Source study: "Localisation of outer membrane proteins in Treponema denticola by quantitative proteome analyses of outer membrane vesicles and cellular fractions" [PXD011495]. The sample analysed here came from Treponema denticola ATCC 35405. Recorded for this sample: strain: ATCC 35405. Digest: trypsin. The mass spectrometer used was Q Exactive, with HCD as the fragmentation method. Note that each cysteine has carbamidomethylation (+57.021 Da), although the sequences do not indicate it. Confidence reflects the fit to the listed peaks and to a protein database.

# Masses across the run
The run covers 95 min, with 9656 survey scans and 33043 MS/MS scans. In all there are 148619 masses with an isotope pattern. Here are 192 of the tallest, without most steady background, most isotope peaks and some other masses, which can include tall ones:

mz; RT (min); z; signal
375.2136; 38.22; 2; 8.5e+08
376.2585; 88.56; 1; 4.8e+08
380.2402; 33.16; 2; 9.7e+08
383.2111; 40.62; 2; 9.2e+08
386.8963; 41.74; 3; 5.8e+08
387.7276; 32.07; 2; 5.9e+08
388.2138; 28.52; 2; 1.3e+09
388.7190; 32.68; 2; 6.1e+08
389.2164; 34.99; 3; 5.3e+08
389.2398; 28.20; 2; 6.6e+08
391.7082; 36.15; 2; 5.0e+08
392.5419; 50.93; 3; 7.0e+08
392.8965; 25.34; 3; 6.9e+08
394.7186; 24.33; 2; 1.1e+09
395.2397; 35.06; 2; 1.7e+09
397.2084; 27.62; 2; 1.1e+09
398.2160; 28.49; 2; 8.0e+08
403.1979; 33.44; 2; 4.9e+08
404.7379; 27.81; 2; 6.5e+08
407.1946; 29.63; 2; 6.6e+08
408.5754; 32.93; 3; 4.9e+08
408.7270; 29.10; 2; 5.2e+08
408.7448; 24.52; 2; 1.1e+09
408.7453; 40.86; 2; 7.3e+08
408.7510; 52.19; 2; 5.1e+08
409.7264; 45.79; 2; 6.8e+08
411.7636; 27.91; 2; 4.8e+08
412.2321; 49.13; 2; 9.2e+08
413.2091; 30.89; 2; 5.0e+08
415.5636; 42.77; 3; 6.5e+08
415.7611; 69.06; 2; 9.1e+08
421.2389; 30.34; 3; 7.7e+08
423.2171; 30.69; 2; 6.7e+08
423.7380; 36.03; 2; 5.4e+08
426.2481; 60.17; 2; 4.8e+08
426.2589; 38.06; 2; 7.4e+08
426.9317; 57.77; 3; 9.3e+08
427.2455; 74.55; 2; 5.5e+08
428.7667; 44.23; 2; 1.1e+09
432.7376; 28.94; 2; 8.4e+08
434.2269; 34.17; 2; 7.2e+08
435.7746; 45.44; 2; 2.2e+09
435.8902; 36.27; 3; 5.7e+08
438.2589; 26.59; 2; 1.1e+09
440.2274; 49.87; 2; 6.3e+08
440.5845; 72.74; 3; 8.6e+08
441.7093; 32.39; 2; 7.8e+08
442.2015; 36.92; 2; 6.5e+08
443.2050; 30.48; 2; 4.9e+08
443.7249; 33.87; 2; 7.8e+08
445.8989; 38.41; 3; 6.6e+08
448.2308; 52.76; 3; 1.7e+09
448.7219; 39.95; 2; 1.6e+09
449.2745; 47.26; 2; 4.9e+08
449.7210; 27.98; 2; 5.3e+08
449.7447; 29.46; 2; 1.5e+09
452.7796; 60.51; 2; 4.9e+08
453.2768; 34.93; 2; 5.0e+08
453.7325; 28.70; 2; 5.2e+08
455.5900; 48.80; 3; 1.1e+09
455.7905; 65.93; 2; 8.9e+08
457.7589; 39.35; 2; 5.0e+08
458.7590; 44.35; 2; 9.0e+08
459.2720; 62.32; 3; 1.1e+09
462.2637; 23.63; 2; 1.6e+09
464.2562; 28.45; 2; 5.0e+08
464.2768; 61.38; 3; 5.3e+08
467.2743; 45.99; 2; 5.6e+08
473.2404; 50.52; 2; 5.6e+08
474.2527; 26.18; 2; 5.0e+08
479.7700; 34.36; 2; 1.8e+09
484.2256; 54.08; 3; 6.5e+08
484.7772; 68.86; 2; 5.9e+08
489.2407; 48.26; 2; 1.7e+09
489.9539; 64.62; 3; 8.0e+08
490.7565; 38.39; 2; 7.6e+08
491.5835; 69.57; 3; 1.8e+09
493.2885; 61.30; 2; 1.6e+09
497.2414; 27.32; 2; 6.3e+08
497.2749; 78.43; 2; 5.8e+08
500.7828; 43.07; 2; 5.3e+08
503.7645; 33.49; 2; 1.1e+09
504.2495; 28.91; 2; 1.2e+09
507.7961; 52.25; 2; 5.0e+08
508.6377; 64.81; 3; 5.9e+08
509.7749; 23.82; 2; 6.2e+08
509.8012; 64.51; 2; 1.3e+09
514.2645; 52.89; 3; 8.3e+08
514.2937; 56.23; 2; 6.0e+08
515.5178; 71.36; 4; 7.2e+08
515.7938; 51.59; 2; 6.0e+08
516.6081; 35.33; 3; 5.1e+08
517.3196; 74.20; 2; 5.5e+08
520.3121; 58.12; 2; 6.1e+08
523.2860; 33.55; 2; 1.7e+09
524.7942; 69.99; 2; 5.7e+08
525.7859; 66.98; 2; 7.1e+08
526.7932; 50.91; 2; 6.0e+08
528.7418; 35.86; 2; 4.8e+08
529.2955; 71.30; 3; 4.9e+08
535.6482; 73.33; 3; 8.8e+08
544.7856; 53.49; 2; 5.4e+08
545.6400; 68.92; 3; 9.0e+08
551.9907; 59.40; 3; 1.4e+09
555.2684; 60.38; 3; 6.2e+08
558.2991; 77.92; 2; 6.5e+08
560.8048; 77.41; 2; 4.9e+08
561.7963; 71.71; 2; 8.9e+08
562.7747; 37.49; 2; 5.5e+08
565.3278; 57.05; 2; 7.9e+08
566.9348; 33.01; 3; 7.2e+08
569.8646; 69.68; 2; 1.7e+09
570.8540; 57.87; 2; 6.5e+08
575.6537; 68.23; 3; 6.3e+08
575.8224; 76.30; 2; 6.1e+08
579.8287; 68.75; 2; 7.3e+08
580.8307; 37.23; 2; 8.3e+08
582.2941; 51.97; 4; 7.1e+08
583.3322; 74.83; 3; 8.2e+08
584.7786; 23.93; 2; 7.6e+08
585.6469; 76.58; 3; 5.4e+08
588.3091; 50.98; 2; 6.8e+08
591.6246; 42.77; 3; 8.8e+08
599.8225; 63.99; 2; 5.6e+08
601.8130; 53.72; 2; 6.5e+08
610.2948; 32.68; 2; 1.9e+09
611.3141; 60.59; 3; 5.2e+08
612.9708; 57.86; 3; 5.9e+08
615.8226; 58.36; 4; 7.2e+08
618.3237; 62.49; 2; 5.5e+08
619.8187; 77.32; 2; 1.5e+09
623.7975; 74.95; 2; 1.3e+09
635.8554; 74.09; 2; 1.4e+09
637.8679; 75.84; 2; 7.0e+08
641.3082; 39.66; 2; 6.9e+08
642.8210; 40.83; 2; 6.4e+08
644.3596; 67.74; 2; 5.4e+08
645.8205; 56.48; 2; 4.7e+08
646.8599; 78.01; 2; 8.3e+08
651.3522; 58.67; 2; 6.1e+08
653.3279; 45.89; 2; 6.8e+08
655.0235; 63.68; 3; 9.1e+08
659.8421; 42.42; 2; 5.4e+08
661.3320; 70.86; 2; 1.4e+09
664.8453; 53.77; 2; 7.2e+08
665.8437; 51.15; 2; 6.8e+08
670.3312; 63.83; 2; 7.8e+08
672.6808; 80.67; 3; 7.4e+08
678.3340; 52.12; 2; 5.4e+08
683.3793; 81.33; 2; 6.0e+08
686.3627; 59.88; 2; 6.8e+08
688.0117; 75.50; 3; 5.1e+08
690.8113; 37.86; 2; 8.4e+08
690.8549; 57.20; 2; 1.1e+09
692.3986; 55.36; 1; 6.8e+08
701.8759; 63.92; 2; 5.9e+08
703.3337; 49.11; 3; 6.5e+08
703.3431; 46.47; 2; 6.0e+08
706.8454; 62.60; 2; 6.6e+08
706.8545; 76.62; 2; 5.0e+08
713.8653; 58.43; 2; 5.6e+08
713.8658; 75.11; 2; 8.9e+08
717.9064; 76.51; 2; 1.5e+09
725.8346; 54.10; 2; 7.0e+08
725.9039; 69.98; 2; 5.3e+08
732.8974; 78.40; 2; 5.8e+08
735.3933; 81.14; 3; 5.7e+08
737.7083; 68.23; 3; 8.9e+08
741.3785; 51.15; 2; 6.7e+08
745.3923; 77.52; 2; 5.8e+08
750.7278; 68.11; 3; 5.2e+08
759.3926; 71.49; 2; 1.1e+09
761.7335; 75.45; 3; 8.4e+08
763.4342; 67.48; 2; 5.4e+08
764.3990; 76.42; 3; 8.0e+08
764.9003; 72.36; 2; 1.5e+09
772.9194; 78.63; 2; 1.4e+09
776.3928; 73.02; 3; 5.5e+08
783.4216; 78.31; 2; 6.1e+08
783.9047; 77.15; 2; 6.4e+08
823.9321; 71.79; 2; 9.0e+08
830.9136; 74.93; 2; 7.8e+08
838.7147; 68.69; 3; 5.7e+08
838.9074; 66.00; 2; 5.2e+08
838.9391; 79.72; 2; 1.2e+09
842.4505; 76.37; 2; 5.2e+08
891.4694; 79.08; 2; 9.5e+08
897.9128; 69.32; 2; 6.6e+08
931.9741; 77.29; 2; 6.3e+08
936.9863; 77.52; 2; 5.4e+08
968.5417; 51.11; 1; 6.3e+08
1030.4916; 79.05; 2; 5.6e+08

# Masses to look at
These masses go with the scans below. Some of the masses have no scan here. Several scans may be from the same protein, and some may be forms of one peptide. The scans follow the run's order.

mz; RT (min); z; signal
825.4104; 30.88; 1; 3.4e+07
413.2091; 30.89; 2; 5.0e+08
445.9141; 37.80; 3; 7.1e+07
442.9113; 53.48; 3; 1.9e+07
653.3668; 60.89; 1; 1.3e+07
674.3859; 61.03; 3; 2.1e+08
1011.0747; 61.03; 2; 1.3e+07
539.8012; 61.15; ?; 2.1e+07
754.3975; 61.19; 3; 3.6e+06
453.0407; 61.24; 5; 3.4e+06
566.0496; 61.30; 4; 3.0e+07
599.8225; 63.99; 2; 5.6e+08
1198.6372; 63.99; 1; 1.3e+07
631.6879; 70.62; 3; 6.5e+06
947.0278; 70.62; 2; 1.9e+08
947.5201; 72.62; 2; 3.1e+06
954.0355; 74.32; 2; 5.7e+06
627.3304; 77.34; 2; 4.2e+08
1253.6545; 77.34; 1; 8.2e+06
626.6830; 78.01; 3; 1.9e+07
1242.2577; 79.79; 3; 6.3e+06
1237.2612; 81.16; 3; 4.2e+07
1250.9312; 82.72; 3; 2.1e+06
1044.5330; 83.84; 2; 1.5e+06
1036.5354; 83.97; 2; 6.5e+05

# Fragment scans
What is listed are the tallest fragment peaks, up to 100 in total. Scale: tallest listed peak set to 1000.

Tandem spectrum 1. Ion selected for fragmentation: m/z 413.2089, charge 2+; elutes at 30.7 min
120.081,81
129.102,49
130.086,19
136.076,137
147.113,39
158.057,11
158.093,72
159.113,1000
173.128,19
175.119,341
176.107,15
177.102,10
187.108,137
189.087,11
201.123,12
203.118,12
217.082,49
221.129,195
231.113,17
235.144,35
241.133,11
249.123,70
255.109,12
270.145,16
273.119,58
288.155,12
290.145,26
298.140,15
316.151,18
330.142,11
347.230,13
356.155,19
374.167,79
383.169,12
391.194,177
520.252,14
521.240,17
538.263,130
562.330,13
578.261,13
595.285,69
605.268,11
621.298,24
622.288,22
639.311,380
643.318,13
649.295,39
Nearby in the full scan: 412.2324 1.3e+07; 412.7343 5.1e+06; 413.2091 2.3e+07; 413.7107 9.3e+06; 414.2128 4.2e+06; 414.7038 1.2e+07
Labelled peaks: 175.119: y1, 290.145: y2, 391.194: y3, 538.263: y4, 639.311: y5, 187.108: b2, 288.155: b3, 158.093: y1-17, 273.119: y2-17, 374.167: y3-17, 520.252: y4-18, 521.240: y4-17, 621.298: y5-18, 622.288: y5-17, 270.145: b3-18, 159.113: a2, 173.128: internal-VT-28, 189.087: internal-TD-28, 201.123: internal-VT, 217.082: internal-TD, 221.129: internal-TF-28, 231.113: internal-TF-18, 249.123: internal-TF, 120.081: Imm-F
Potential peptides: {"SVTFTDR": 0.99}
Protein: aminomethyltransferase (gcvT, Q73M82)

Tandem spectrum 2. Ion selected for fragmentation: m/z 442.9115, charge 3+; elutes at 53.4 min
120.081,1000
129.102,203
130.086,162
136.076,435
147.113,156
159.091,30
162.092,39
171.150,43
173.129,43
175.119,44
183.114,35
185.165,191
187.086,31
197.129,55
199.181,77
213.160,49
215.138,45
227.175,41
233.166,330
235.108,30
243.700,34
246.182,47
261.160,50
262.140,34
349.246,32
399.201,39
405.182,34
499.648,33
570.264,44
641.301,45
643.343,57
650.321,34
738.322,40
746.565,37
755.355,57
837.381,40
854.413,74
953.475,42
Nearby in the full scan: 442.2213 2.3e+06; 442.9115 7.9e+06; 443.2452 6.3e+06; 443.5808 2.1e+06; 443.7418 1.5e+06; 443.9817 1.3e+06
Labelled peaks: 147.113: y1, 262.140: y2, 399.201: y3, 570.264: y5, 641.301: y6, 854.413: y8, 953.475: y9, 261.160: b2, 129.102: y1-18, 130.086: y1-17, 738.322: y7-17, 837.381: y8-17, 233.166: a2, 185.165: internal-LV-28, 199.181: internal-LL-28, 213.160: internal-LV, 227.175: internal-LL, 120.081: Imm-F
Potential peptides: {"FLLVVNAGNHDK": 0.99}
Protein: aminomethyltransferase (gcvT, Q73M82)

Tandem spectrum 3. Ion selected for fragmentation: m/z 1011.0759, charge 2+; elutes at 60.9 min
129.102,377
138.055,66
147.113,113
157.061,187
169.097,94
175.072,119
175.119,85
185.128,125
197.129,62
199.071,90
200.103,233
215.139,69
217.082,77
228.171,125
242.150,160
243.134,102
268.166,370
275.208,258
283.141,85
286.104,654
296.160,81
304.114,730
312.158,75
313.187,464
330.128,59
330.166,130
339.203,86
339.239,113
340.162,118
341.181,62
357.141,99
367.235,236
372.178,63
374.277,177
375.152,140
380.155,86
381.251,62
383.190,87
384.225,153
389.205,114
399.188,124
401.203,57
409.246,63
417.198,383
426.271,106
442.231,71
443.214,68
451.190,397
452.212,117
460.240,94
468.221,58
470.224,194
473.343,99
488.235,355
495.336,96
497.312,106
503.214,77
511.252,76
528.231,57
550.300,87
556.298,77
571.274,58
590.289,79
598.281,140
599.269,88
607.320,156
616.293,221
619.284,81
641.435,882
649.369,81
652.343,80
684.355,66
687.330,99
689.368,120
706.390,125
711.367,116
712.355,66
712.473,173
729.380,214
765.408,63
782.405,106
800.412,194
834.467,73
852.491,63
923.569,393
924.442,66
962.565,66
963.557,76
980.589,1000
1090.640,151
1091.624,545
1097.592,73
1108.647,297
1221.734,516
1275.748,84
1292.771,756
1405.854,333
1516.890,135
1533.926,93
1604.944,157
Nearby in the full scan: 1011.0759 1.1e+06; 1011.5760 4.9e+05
Labelled peaks: 147.113: y1, 275.208: y2, 374.277: y3, 473.343: y4, 641.435: y6, 712.473: y7, 923.569: y9, 980.589: y10, 1108.647: y11, 1221.734: y12, 1292.771: y13, 1405.854: y14, 1533.926: y15, 1604.944: y16, 175.072: b2, 304.114: b3, 417.198: b4, 488.235: b5, 616.293: b6, 729.380: b7, 800.412: b8, 129.102: y1-18, 963.557: y10-17, 1091.624: y11-17, 1275.748: y13-17, 1516.890: y15-17, 157.061: b2-18, 286.104: b3-18, 399.188: b4-18, 470.224: b5-18, 598.281: b6-18, 599.269: b6-17, 711.367: b7-18, 712.355: b7-17, 782.405: b8-18, 389.205: a4, 460.240: a5, 169.097: internal-AP, 185.128: internal-IA, 199.071: internal-SE-18, 200.103: internal-AQ, 215.139: internal-EI-28, 217.082: internal-SE, 228.171: internal-VK, 242.150: internal-QL, 243.134: internal-EI, 268.166: internal-PAV, 283.141: internal-QGP, 312.158: internal-SEI-18, 313.187: internal-IAQ, 330.166: internal-SEI, 339.203: internal-APAV, 340.162: internal-GPNA, 367.235: internal-PAVV, 384.225: internal-AQLA, 401.203: internal-SEIA, 426.271: internal-IAQL, 442.231: internal-EIAQ, 550.300: internal-PNAPAV
Potential peptides: {"SSEIAQLAIQGPNAPAVVKK": 0.99}
Protein: aminomethyltransferase (gcvT, Q73M82)

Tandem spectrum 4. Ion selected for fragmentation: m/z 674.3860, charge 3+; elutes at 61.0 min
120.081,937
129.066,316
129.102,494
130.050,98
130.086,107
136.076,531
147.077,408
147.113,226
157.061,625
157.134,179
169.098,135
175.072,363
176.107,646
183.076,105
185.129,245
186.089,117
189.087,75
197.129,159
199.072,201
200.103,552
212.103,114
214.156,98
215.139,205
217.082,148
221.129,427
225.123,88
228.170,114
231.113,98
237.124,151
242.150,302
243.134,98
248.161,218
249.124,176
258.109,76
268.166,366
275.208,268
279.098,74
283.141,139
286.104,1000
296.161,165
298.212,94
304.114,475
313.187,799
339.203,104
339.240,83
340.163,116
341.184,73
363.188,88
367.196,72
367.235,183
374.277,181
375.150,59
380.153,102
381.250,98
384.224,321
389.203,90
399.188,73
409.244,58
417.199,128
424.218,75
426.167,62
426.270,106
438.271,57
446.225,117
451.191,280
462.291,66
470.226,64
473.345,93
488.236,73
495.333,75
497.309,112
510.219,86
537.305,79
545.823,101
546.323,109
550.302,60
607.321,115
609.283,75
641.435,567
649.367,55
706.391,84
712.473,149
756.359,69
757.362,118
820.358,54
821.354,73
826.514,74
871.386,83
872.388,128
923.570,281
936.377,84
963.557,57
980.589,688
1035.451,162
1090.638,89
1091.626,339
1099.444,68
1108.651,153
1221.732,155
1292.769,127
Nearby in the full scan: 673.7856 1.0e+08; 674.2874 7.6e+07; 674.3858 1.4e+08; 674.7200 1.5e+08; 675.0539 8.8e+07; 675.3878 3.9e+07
The same neutral mass as scan 3, in a different charge state and at about the same time. The peaks in common include scan 3's y4, y6, y7, y9, y10, y11, y12 and y13.
Labelled peaks: 147.113: y1, 275.208: y2, 374.277: y3, 473.345: y4, 641.435: y6, 712.473: y7, 826.514: y8, 923.570: y9, 462.291: y9(2+), 980.589: y10, 1108.651: y11, 1221.732: y12, 1292.769: y13, 175.072: b2, 304.114: b3, 417.199: b4, 488.236: b5, 129.102: y1-18, 130.086: y1-17, 963.557: y10-17, 1091.626: y11-17, 157.061: b2-18, 286.104: b3-18, 399.188: b4-18, 470.226: b5-18, 147.077: a2, 389.203: a4, 268.166: internal-PAV, 283.141: internal-QGP, 298.212: internal-LAI, 313.187: internal-IAQ, 339.203: internal-APAV, 340.163: internal-GPNA, 367.235: internal-PAVV, 384.224: internal-AQLA, 426.270: internal-IAQL, 495.333: internal-PAVVK, 550.302: internal-PNAPAV
Potential peptides: {"SSEIAQLAIQGPNAPAVVKK": 0.99}
Protein: aminomethyltransferase (gcvT, Q73M82)

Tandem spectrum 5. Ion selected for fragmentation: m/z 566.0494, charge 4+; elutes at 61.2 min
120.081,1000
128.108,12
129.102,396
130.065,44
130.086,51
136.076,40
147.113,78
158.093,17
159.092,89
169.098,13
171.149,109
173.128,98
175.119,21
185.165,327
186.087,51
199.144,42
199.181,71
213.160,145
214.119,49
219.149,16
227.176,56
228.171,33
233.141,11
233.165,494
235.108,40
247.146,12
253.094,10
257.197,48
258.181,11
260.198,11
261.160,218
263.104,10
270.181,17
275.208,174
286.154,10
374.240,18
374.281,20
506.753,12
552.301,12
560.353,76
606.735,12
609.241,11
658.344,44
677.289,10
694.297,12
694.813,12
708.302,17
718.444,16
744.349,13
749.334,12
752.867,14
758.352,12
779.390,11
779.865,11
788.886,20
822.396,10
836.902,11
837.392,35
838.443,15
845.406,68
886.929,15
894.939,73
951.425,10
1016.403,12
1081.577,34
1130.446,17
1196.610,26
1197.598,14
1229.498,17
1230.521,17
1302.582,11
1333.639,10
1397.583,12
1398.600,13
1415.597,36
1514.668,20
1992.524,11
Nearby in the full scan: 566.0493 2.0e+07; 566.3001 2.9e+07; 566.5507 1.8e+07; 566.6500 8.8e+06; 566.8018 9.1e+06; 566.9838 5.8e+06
Relative to scan 2, this peptide measures about 934.46 Da heavier. Recurring here: that scan's b2 and y1. Shifted by that mass: scan 2's y2 to 1196.610 (y9 here), y3 to 1333.639 (y10 here).
Labelled peaks: 147.113: y1, 275.208: y2, 374.281: y3, 560.353: y4, 838.443: y6, 1081.577: y8, 1196.610: y9, 1333.639: y10, 752.867: y12(2+), 845.406: y14(2+), 894.939: y15(2+), 261.160: b2, 374.240: b3, 129.102: y1-18, 130.086: y1-17, 257.197: y2-18, 258.181: y2-17, 658.344: y5-17, 744.349: y12-17(2+), 779.390: y13-18(2+), 779.865: y13-17(2+), 836.902: y14-17(2+), 233.165: a2, 158.093: internal-NA-28, 171.149: internal-VV-28, 185.165: internal-LV-28, 186.087: internal-NA, 199.144: internal-VV, 199.181: internal-LL-28, 213.160: internal-LV, 214.119: internal-VN, 227.176: internal-LL, 228.171: internal-VK, 253.094: internal-HD, 286.154: internal-WV, 120.081: Imm-F, 136.076: Imm-Y, 159.092: Imm-W
Potential peptides: {"FLLVVNAGNHDKDYDWVKK": 0.99}
Protein: aminomethyltransferase (gcvT, Q73M82)

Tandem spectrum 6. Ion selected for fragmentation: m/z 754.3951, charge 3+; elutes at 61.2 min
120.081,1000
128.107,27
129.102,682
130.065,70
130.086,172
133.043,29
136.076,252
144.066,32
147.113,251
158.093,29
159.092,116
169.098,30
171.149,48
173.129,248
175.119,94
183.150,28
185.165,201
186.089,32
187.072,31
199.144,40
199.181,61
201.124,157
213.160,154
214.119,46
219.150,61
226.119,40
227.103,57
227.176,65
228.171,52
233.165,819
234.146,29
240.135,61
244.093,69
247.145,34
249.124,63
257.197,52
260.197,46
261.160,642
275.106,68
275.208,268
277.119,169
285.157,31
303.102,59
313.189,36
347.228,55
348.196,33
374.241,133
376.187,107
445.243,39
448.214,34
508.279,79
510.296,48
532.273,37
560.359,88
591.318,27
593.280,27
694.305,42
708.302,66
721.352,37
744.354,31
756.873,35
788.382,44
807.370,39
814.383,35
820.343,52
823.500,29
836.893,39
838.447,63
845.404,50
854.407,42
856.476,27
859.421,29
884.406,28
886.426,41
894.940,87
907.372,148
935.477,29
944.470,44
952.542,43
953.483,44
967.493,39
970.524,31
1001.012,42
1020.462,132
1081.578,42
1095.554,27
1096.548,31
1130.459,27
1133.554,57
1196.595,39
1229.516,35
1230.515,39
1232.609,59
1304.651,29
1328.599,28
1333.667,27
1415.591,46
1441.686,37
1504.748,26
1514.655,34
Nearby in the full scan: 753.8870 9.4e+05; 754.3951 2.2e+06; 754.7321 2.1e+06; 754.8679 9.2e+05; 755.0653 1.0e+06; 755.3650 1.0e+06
The same neutral mass as scan 5, at another charge and at about the same time. Recurring here: scan 5's y2, y4, y6, y8, y9, y10, y14(2+) and y15(2+).
Labelled peaks: 147.113: y1, 275.208: y2, 560.359: y4, 838.447: y6, 953.483: y7, 1081.578: y8, 1196.595: y9, 1333.667: y10, 788.382: y13(2+), 845.404: y14(2+), 894.940: y15(2+), 1001.012: y17(2+), 261.160: b2, 374.241: b3, 129.102: y1-18, 130.086: y1-17, 257.197: y2-18, 744.354: y12-17(2+), 836.893: y14-17(2+), 886.426: y15-17(2+), 233.165: a2, 158.093: internal-NA-28, 171.149: internal-VV-28, 185.165: internal-LV-28, 186.089: internal-NA, 199.144: internal-VV, 199.181: internal-LL-28, 213.160: internal-LV, 214.119: internal-VN, 227.176: internal-LL, 228.171: internal-VK, 285.157: internal-VNA, 313.189: internal-VVN, 120.081: Imm-F, 136.076: Imm-Y, 159.092: Imm-W
Potential peptides: {"FLLVVNAGNHDKDYDWVKK": 0.99}
Protein: aminomethyltransferase (gcvT, Q73M82)

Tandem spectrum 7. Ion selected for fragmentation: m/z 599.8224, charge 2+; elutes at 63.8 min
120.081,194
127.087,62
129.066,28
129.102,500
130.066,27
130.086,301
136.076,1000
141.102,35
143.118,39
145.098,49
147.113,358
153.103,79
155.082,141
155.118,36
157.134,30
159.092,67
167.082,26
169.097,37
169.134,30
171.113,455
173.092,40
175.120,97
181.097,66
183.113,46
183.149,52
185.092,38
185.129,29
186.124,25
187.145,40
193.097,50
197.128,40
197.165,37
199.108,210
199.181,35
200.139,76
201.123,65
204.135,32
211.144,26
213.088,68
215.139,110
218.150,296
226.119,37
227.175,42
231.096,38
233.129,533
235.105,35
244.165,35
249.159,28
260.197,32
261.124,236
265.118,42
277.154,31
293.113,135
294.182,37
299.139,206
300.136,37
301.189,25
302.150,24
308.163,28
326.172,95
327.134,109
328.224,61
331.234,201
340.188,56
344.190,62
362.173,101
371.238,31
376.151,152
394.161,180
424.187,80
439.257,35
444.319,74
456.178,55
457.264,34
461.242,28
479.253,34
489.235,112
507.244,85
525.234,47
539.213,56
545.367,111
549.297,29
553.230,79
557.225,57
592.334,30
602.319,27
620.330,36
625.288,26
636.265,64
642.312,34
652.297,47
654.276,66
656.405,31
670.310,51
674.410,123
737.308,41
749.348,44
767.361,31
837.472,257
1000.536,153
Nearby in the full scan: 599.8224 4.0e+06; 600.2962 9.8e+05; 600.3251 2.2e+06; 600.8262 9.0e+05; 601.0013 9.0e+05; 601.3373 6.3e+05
Labelled peaks: 147.113: y1, 218.150: y2, 331.234: y3, 444.319: y4, 545.367: y5, 674.410: y6, 837.472: y7, 1000.536: y8, 549.297: y9(2+), 199.108: b2, 362.173: b3, 525.234: b4, 654.276: b5, 129.102: y1-18, 130.086: y1-17, 200.139: y2-18, 201.123: y2-17, 656.405: y6-18, 181.097: b2-18, 636.265: b5-18, 737.308: b6-18, 171.113: a2, 157.134: internal-LA-28, 185.129: internal-LA, 187.145: internal-TL-28, 197.128: internal-TL-18, 199.181: internal-LL-28, 213.088: internal-ET-18, 215.139: internal-TL, 227.175: internal-LL, 231.096: internal-ET, 233.129: internal-PY-28, 261.124: internal-PY, 265.118: internal-YE-28, 293.113: internal-YE, 299.139: internal-YY-28, 327.134: internal-YY, 328.224: internal-TLL, 376.151: internal-YET-18, 394.161: internal-YET, 424.187: internal-PYY, 456.178: internal-YYE, 457.264: internal-ETLL, 507.244: internal-YETL, 553.230: internal-PYYE, 557.225: internal-YYET, 767.361: internal-PYYETL, 136.076: Imm-Y
Potential peptides: {"TPYYETLLAK": 0.99}
Protein: aminomethyltransferase (gcvT, Q73M82)

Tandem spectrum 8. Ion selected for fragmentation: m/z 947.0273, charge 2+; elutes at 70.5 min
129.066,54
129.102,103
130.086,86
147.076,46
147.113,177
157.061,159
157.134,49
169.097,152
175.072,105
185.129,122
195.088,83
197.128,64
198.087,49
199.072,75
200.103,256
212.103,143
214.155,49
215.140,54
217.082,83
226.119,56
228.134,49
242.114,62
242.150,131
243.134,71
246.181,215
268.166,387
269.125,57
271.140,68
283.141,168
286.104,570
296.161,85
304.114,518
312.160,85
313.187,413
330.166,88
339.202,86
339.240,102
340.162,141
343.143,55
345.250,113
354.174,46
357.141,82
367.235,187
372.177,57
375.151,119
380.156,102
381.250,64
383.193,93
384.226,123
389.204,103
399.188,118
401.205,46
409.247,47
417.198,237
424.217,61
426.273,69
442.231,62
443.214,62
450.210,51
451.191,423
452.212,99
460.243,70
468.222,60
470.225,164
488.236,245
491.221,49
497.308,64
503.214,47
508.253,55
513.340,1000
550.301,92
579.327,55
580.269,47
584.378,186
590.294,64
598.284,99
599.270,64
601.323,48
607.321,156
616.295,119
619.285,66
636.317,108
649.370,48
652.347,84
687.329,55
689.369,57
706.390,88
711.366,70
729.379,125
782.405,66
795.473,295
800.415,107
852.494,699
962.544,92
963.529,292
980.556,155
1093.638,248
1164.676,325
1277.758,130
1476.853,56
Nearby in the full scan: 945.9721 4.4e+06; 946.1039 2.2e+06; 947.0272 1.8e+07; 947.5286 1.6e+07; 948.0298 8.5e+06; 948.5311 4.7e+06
Compared with scan 4, this peptide measures about 128.10 Da lighter. The peaks in common include that scan's b2, b3, b4, b5 and y1. Moved by the same mass: scan 4's y3 to 246.181 (y2 here), y4 to 345.250 (y3 here), y6 to 513.340 (y5 here), y7 to 584.378 (y6 here), y9 to 795.473 (y8 here).
Labelled peaks: 147.113: y1, 246.181: y2, 345.250: y3, 513.340: y5, 584.378: y6, 795.473: y8, 852.494: y9, 980.556: y10, 1093.638: y11, 1164.676: y12, 1277.758: y13, 1476.853: y15, 175.072: b2, 304.114: b3, 417.198: b4, 488.236: b5, 616.295: b6, 729.379: b7, 800.415: b8, 129.102: y1-18, 130.086: y1-17, 963.529: y10-17, 157.061: b2-18, 286.104: b3-18, 399.188: b4-18, 470.225: b5-18, 598.284: b6-18, 599.270: b6-17, 711.366: b7-18, 782.405: b8-18, 147.076: a2, 389.204: a4, 460.243: a5, 157.134: internal-IA-28, 169.097: internal-AP, 185.129: internal-IA, 199.072: internal-SE-18, 200.103: internal-AQ, 212.103: internal-PN, 214.155: internal-QL-28, 215.140: internal-EI-28, 217.082: internal-SE, 242.150: internal-QL, 243.134: internal-EI, 268.166: internal-PAV, 269.125: internal-GPN, 283.141: internal-QGP, 313.187: internal-IAQ, 330.166: internal-SEI, 339.202: internal-APAV, 340.162: internal-GPNA, 367.235: internal-PAVV, 384.226: internal-AQLA, 401.205: internal-SEIA, 426.273: internal-IAQL, 442.231: internal-EIAQ, 550.301: internal-PNAPAV
Potential peptides: {"SSEIAQLAIQGPNAPAVVK": 0.99}
Protein: aminomethyltransferase (gcvT, Q73M82)

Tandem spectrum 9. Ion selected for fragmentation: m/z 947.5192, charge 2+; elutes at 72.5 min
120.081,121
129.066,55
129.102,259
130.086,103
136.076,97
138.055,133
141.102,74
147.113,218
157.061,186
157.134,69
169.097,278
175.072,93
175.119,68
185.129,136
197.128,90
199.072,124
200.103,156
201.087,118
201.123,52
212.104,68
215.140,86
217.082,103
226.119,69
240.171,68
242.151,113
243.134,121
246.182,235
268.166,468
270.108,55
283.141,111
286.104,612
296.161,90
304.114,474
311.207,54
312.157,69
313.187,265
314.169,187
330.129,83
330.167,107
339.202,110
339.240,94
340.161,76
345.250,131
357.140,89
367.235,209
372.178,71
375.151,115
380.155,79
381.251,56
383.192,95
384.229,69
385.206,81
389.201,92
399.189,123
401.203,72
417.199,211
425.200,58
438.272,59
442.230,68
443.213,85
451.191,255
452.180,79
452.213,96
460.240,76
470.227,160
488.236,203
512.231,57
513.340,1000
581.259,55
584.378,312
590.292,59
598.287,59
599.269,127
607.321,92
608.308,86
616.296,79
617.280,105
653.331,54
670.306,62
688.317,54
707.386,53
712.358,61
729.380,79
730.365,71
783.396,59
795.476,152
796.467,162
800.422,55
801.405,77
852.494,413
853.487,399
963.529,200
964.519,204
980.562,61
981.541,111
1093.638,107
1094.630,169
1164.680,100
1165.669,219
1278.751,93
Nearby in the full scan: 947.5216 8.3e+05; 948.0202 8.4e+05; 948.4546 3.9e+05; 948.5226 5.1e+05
Relative to scan 8, the neutral mass is about 0.98 Da heavier. Shared peaks include scan 8's b6, b7, b8, y1, y2, y3, y5 and y6. Shifted by that mass: that scan's y8 to 796.467, y9 to 853.487, y10 to 981.541, y11 to 1094.630, y12 to 1165.669.
Labelled peaks: 147.113: y1, 246.182: y2, 345.250: y3, 513.340: y5, 584.378: y6, 796.467: y8, 853.487: y9, 981.541: y10, 1094.630: y11, 1165.669: y12, 1278.751: y13, 175.072: b2, 304.114: b3, 417.199: b4, 488.236: b5, 616.296: b6, 729.380: b7, 800.422: b8, 129.102: y1-18, 130.086: y1-17, 964.519: y10-17, 157.061: b2-18, 286.104: b3-18, 399.189: b4-18, 470.227: b5-18, 598.287: b6-18, 599.269: b6-17, 712.358: b7-17, 783.396: b8-17, 389.201: a4, 460.240: a5, 141.102: internal-AP-28, 157.134: internal-IA-28, 169.097: internal-AP, 185.129: internal-IA, 199.072: internal-SE-18, 200.103: internal-AQ, 215.140: internal-EI-28, 217.082: internal-SE, 242.151: internal-QL, 243.134: internal-EI, 268.166: internal-PAV, 270.108: internal-GPN[+0.9840], 283.141: internal-QGP, 296.161: internal-EIA-18, 312.157: internal-SEI-18, 313.187: internal-IAQ, 314.169: internal-EIA, 330.167: internal-SEI, 339.202: internal-APAV, 367.235: internal-PAVV, 401.203: internal-SEIA, 442.230: internal-EIAQ, 452.213: internal-PN[+0.9840]APA
Potential peptides: {"SSEIAQLAIQGPN[+0.9840]APAVVK": 0.80, "SSEIAQLAIQ[+0.9840]GPNAPAVVK": 0.15}
Protein: aminomethyltransferase (gcvT, Q73M82)

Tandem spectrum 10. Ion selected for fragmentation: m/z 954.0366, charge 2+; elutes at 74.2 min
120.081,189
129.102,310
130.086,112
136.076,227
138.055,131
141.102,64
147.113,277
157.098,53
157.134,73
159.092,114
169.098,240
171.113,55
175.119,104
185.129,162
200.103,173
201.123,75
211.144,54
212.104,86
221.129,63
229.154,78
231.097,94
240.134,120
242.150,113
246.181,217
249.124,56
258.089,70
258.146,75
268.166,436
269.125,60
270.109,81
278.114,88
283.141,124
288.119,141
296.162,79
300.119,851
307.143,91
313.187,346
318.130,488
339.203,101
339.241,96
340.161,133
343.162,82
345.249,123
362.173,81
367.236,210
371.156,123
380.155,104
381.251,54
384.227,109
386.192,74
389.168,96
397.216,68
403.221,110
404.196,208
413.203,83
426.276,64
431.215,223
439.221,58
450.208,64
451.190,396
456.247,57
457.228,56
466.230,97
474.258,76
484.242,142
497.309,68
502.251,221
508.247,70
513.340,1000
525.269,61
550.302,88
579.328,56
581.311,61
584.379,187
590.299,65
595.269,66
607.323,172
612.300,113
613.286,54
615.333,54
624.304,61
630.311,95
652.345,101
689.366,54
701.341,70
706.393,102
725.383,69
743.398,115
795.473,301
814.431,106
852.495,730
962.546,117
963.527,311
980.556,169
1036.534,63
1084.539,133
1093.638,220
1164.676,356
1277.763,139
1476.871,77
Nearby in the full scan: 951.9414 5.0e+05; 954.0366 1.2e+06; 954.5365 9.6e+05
Against scan 8, this peptide measures about 14.02 Da heavier. The peaks in common include that scan's y5, y6, y8, y9, y10, y11, y12 and y13. Moved by the same mass: scan 8's b3 to 318.130, b4 to 431.215, b5 to 502.251, b6 to 630.311, b7 to 743.398.
Labelled peaks: 147.113: y1, 246.181: y2, 345.249: y3, 513.340: y5, 584.379: y6, 795.473: y8, 852.495: y9, 980.556: y10, 1093.638: y11, 1164.676: y12, 1277.763: y13, 318.130: b3, 431.215: b4, 502.251: b5, 630.311: b6, 743.398: b7, 814.431: b8, 129.102: y1-18, 130.086: y1-17, 229.154: y2-17, 963.527: y10-17, 300.119: b3-18, 413.203: b4-18, 484.242: b5-18, 612.300: b6-18, 613.286: b6-17, 725.383: b7-18, 403.221: a4, 474.258: a5, 141.102: internal-AP-28, 157.134: internal-IA-28, 169.098: internal-AP, 171.113: internal-AV, 185.129: internal-IA, 200.103: internal-AQ, 212.104: internal-PN, 231.097: internal-SE[+14.0157], 240.134: internal-APA, 242.150: internal-QL, 268.166: internal-PAV, 269.125: internal-GPN, 283.141: internal-QGP, 313.187: internal-IAQ, 339.203: internal-APAV, 340.161: internal-GPNA, 367.236: internal-PAVV, 384.227: internal-AQLA, 456.247: internal-E[+14.0157]IAQ, 550.302: internal-PNAPAV
Potential peptides: {"SSE[+14.0157]IAQLAIQGPNAPAVVK": 0.85}
Protein: aminomethyltransferase (gcvT, Q73M82)

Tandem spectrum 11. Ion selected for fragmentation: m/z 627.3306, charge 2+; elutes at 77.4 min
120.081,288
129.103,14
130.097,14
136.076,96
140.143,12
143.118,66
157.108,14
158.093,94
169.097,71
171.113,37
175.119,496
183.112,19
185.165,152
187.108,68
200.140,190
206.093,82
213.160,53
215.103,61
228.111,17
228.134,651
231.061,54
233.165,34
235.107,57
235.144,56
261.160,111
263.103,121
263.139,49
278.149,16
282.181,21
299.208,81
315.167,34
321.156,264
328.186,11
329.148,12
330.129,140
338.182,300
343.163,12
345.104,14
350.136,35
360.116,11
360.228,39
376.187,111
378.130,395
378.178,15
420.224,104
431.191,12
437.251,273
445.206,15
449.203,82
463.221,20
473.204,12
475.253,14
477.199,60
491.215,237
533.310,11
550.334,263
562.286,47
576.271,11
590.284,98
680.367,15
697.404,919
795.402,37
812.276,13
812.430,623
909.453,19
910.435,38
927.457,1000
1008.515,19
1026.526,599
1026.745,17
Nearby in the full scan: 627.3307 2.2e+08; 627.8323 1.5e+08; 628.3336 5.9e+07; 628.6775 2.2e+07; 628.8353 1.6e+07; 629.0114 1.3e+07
Labelled peaks: 175.119: y1, 338.182: y2, 437.251: y3, 550.334: y4, 697.404: y5, 812.430: y6, 927.457: y7, 1026.526: y8, 228.134: b3, 157.108: y1-18, 158.093: y1-17, 321.156: y2-17, 420.224: y3-17, 533.310: y4-17, 795.402: y6-17, 909.453: y7-18, 910.435: y7-17, 1008.515: y8-18, 200.140: a3, 143.118: internal-GI-28, 171.113: internal-GI, 185.165: internal-IV-28, 187.108: internal-VD-28, 213.160: internal-IV, 215.103: internal-VD, 231.061: internal-DD, 233.165: internal-FL-28, 235.107: internal-DF-28, 235.144: internal-VY-28, 261.160: internal-FL, 263.103: internal-DF, 263.139: internal-VY, 328.186: internal-IVD, 330.129: internal-VDD, 360.228: internal-FLV, 376.187: internal-DFL, 378.130: internal-DDF, 475.253: internal-DFLV, 477.199: internal-VDDF, 491.215: internal-DDFL, 120.081: Imm-F, 136.076: Imm-Y
Potential peptides: {"GGIVDDFLVYR": 0.99}
Protein: aminomethyltransferase (gcvT, Q73M82)

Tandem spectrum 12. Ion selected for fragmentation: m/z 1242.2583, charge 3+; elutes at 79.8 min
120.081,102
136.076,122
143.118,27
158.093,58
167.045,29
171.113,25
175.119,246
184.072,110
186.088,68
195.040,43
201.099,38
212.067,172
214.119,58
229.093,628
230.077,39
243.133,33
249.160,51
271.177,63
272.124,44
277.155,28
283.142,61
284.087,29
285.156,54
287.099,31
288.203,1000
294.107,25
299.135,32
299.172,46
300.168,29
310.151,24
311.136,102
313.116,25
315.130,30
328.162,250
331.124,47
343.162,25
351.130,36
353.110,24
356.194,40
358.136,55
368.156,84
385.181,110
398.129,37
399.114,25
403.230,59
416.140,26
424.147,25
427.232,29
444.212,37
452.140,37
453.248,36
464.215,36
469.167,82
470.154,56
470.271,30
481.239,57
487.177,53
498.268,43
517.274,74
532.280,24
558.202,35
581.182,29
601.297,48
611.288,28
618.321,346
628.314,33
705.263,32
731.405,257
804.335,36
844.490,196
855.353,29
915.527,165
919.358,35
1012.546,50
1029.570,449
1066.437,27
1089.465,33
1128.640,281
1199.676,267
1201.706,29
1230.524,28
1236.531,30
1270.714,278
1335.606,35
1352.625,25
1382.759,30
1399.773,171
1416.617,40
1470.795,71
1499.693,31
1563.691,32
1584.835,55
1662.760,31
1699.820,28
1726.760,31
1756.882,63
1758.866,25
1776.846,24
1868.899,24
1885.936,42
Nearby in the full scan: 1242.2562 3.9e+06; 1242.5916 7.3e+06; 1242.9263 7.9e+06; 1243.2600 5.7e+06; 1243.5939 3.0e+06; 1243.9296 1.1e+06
Labelled peaks: 175.119: y1, 288.203: y2, 403.230: y3, 517.274: y4, 618.321: y5, 731.405: y6, 844.490: y7, 915.527: y8, 1029.570: y9, 1128.640: y10, 1199.676: y11, 1270.714: y12, 1470.795: y14, 1584.835: y15, 1756.882: y17, 1885.936: y18, 229.093: b2, 328.162: b3, 385.181: b4, 498.268: b5, 1416.617: b13, 1563.691: b14, 1726.760: b15, 158.093: y1-17, 271.177: y2-17, 601.297: y5-17, 1012.546: y9-17, 1868.899: y18-17, 212.067: b2-17, 310.151: b3-18, 311.136: b3-17, 368.156: b4-17, 481.239: b5-17, 628.314: b6-17, 1352.625: b13-64, 1499.693: b14-64, 1662.760: b15-64, 201.099: a2, 300.168: a3, 470.271: a5, 143.118: internal-GL-28, 171.113: internal-GL, 186.088: internal-NA, 214.119: internal-NV, 230.077: internal-DN, 243.133: internal-IE, 249.160: internal-YI-28, 272.124: internal-AEA, 277.155: internal-YI, 285.156: internal-AVN, 287.099: internal-GDN, 299.172: internal-NAL, 313.116: internal-TND-18, 315.130: internal-NAE, 331.124: internal-TND, 343.162: internal-NDI, 356.194: internal-AAVN, 358.136: internal-GDNA, 416.140: internal-EGDN, 444.212: internal-ITND, 120.081: Imm-F, 136.076: Imm-Y
Potential peptides: {"NNVGLFDVSHM[+15.9949]GEFYIEGDNAEAAVNALITNDIR": 0.99}
Protein: aminomethyltransferase (gcvT, Q73M82)

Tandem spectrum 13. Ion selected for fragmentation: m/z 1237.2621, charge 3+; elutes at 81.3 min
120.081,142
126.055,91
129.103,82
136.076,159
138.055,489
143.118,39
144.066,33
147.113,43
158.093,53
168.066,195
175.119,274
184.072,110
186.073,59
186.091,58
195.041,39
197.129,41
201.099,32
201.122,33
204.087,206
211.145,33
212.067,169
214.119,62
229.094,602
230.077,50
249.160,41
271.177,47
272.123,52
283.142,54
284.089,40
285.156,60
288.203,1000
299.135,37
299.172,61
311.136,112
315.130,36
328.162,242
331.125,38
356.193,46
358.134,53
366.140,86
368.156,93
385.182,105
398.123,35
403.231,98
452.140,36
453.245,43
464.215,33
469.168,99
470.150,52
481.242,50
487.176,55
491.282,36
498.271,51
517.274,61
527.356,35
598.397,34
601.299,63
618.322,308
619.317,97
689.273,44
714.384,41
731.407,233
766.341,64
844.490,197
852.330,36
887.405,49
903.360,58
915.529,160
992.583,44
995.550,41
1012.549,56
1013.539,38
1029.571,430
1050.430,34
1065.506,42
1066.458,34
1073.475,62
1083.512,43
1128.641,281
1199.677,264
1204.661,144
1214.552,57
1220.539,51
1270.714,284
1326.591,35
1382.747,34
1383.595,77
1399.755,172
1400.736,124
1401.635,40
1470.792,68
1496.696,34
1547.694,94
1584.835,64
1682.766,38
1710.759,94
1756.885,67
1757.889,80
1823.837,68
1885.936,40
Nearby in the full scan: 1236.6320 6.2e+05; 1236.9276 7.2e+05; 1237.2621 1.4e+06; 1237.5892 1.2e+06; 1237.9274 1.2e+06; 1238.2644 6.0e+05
Labelled peaks: 175.119: y1, 288.203: y2, 403.231: y3, 517.274: y4, 618.322: y5, 731.407: y6, 844.490: y7, 915.529: y8, 1029.571: y9, 1128.641: y10, 1199.677: y11, 1270.714: y12, 1399.755: y13, 1470.792: y14, 1584.835: y15, 1756.885: y17, 1885.936: y18, 229.094: b2, 328.162: b3, 385.182: b4, 498.271: b5, 1547.694: b14, 1710.759: b15, 1823.837: b16, 158.093: y1-17, 271.177: y2-17, 601.299: y5-17, 714.384: y6-17, 1012.549: y9-17, 212.067: b2-17, 311.136: b3-17, 368.156: b4-17, 481.242: b5-17, 1065.506: b10-18, 1383.595: b13-17, 201.099: a2, 1682.766: a15, 214.119: internal-NV, 230.077: internal-DN, 272.123: internal-AEA, 285.156: internal-AVN, 299.172: internal-NAL, 315.130: internal-NAE, 331.125: internal-TND, 356.193: internal-AAVN, 358.134: internal-GDNA, 120.081: Imm-F, 136.076: Imm-Y, 1757.889: y17 isotope
Potential peptides: {"NNVGLFDVSHMGEFYIEGDNAEAAVNALITNDIR with an M+1 precursor": 0.99}
Protein: aminomethyltransferase (gcvT, Q73M82)

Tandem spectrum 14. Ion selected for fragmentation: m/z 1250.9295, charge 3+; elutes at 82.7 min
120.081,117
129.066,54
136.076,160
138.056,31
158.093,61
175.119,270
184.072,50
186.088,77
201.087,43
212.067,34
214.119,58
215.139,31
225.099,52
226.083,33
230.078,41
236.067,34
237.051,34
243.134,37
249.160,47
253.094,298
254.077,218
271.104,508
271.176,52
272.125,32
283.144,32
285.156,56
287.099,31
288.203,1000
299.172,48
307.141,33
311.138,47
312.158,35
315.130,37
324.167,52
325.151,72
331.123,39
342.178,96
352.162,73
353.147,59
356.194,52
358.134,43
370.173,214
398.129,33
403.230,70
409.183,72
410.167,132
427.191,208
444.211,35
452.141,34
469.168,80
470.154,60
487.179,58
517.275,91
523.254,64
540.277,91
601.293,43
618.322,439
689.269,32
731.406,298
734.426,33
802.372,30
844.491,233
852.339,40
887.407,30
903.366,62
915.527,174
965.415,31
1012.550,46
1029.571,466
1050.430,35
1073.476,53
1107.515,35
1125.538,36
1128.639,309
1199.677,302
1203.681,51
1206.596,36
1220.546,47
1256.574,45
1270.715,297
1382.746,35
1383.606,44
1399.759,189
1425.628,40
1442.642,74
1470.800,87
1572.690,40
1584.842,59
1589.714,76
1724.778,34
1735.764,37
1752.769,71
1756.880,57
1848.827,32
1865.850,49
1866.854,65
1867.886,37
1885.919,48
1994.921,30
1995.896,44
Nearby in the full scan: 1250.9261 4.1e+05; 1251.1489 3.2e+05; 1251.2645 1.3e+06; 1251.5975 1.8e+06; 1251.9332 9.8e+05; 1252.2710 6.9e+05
Labelled peaks: -
Potential peptides: not identified

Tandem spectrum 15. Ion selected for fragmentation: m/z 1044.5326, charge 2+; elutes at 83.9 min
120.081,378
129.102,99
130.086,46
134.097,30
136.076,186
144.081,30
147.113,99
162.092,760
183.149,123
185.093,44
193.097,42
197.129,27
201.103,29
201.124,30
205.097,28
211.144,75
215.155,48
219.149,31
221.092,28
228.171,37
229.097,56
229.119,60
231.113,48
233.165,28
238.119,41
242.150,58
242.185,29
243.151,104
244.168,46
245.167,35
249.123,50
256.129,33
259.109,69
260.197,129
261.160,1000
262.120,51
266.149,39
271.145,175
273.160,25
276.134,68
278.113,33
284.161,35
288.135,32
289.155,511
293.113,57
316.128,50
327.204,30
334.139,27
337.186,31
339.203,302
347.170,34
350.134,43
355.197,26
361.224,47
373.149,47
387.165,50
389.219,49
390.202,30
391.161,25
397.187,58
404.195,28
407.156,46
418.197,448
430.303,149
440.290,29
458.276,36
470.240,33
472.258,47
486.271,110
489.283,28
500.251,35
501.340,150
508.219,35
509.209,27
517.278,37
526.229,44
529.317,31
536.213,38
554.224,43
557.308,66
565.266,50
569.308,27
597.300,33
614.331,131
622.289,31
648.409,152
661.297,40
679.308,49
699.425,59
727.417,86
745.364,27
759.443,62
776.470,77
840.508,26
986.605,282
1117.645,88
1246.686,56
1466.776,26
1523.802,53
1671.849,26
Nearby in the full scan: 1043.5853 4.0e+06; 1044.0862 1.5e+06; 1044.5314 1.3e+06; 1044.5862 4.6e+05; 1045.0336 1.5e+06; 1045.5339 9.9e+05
Labelled peaks: 147.113: y1, 260.197: y2, 430.303: y4, 501.340: y5, 648.409: y6, 776.470: y7, 986.605: y9, 1117.645: y10, 1246.686: y11, 1466.776: y13, 1523.802: y14, 289.155: b2, 418.197: b3, 565.266: b4, 622.289: b5, 679.308: b6, 129.102: y1-18, 130.086: y1-17, 242.185: y2-18, 759.443: y7-17, 271.145: b2-18, 661.297: b6-18, 162.092: a1, 261.160: a2, 390.202: a3, 183.149: internal-PI-28, 193.097: internal-GY-28, 201.124: internal-VE-28, 205.097: internal-FG, 211.144: internal-PI, 221.092: internal-GY, 229.119: internal-VE, 242.150: internal-IQ, 262.120: internal-FGG, 276.134: internal-QF, 278.113: internal-GGY, 293.113: internal-YE, 316.128: internal-EFG-18, 334.139: internal-EFG, 339.203: internal-PIQ, 347.170: internal-QFA, 350.134: internal-GYE, 389.219: internal-IQF, 391.161: internal-EFGG, 404.195: internal-QFAG, 407.156: internal-GGYE, 470.240: internal-MPIQ, 486.271: internal-PIQF, 557.308: internal-PIQFA, 614.331: internal-PIQFAG, 120.081: Imm-F, 136.076: Imm-Y
Potential peptides: {"[+42.0106]-FVEFGGYEMPIQFAGILK": 0.85}
Protein: aminomethyltransferase (gcvT, Q73M82)

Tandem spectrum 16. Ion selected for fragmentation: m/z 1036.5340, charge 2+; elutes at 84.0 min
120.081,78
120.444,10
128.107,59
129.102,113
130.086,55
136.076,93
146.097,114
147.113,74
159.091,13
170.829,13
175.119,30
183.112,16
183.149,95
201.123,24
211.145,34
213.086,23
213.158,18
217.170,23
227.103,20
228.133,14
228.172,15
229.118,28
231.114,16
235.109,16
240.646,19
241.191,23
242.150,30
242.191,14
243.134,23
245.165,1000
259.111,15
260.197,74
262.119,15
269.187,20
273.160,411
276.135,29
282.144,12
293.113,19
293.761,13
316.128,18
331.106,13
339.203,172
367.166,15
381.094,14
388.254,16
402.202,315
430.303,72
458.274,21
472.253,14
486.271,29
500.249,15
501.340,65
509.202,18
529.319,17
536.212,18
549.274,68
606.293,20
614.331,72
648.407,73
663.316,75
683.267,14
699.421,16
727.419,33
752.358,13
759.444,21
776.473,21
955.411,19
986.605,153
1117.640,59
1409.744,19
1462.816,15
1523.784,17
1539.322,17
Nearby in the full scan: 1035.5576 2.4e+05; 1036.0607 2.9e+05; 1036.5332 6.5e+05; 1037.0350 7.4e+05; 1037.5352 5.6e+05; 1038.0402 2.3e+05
Relative to scan 15, this peptide measures about 16.00 Da lighter. Recurring here: scan 15's y2, y4, y5, y6, y7, y9, y10 and y14. Shifted by that mass: that scan's b2 to 273.160, b3 to 402.202, b4 to 549.274, b5 to 606.293, b6 to 663.316.
Labelled peaks: 147.113: y1, 260.197: y2, 430.303: y4, 501.340: y5, 648.407: y6, 776.473: y7, 986.605: y9, 1117.640: y10, 1409.744: y12, 1523.784: y14, 273.160: b2, 402.202: b3, 549.274: b4, 606.293: b5, 663.316: b6, 955.411: b8, 129.102: y1-18, 130.086: y1-17, 759.444: y7-17, 146.097: a1, 245.165: a2, 183.149: internal-PI-28, 201.123: internal-VE-28, 211.145: internal-PI, 229.118: internal-VE, 242.150: internal-IQ, 262.119: internal-FGG, 276.135: internal-QF, 293.113: internal-YE, 339.203: internal-PIQ, 486.271: internal-PIQF, 614.331: internal-PIQFAG, 120.081: Imm-F, 136.076: Imm-Y
Potential peptides: {"[+26.0157]-FVEFGGYEMPIQFAGILK": 0.90}
Protein: aminomethyltransferase (gcvT, Q73M82)

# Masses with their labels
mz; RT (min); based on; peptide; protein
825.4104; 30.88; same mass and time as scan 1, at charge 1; SVTFTDR; gcvT
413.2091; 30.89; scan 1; SVTFTDR; gcvT
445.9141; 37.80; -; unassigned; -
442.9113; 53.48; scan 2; FLLVVNAGNHDK; gcvT
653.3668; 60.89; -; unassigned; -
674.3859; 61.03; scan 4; SSEIAQLAIQGPNAPAVVKK; gcvT
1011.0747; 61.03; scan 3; SSEIAQLAIQGPNAPAVVKK; gcvT
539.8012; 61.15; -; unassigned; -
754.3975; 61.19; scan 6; FLLVVNAGNHDKDYDWVKK; gcvT
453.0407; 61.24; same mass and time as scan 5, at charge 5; FLLVVNAGNHDKDYDWVKK; gcvT
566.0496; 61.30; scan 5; FLLVVNAGNHDKDYDWVKK; gcvT
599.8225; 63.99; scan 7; TPYYETLLAK; gcvT
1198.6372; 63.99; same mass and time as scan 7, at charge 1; TPYYETLLAK; gcvT
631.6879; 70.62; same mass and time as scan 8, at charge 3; SSEIAQLAIQGPNAPAVVK; gcvT
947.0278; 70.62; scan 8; SSEIAQLAIQGPNAPAVVK; gcvT
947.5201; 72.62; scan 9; SSEIAQLAIQGPN[+0.9840]APAVVK (site uncertain); gcvT
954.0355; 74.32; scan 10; SSE[+14.0157]IAQLAIQGPNAPAVVK; gcvT
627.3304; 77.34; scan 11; GGIVDDFLVYR; gcvT
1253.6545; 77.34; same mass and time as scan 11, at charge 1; GGIVDDFLVYR; gcvT
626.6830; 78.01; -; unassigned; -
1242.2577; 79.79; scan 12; NNVGLFDVSHM[+15.9949]GEFYIEGDNAEAAVNALITNDIR; gcvT
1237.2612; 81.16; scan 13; NNVGLFDVSHMGEFYIEGDNAEAAVNALITNDIR with an M+1 precursor; gcvT
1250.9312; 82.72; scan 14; unassigned; -
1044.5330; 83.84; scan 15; [+42.0106]-FVEFGGYEMPIQFAGILK; gcvT
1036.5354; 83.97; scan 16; [+26.0157]-FVEFGGYEMPIQFAGILK; gcvT

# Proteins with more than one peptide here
- Scans 1, 2, 3, 4, 5, 6, 7, 8, 9, 10, 11, 12, 13, 15 and 16: 9 peptides of aminomethyltransferase (gcvT, Q73M82). These scans cover residues 4-13, 17-34, 41-74, 91-101, 107-125 and 130-156 of its 357 residues.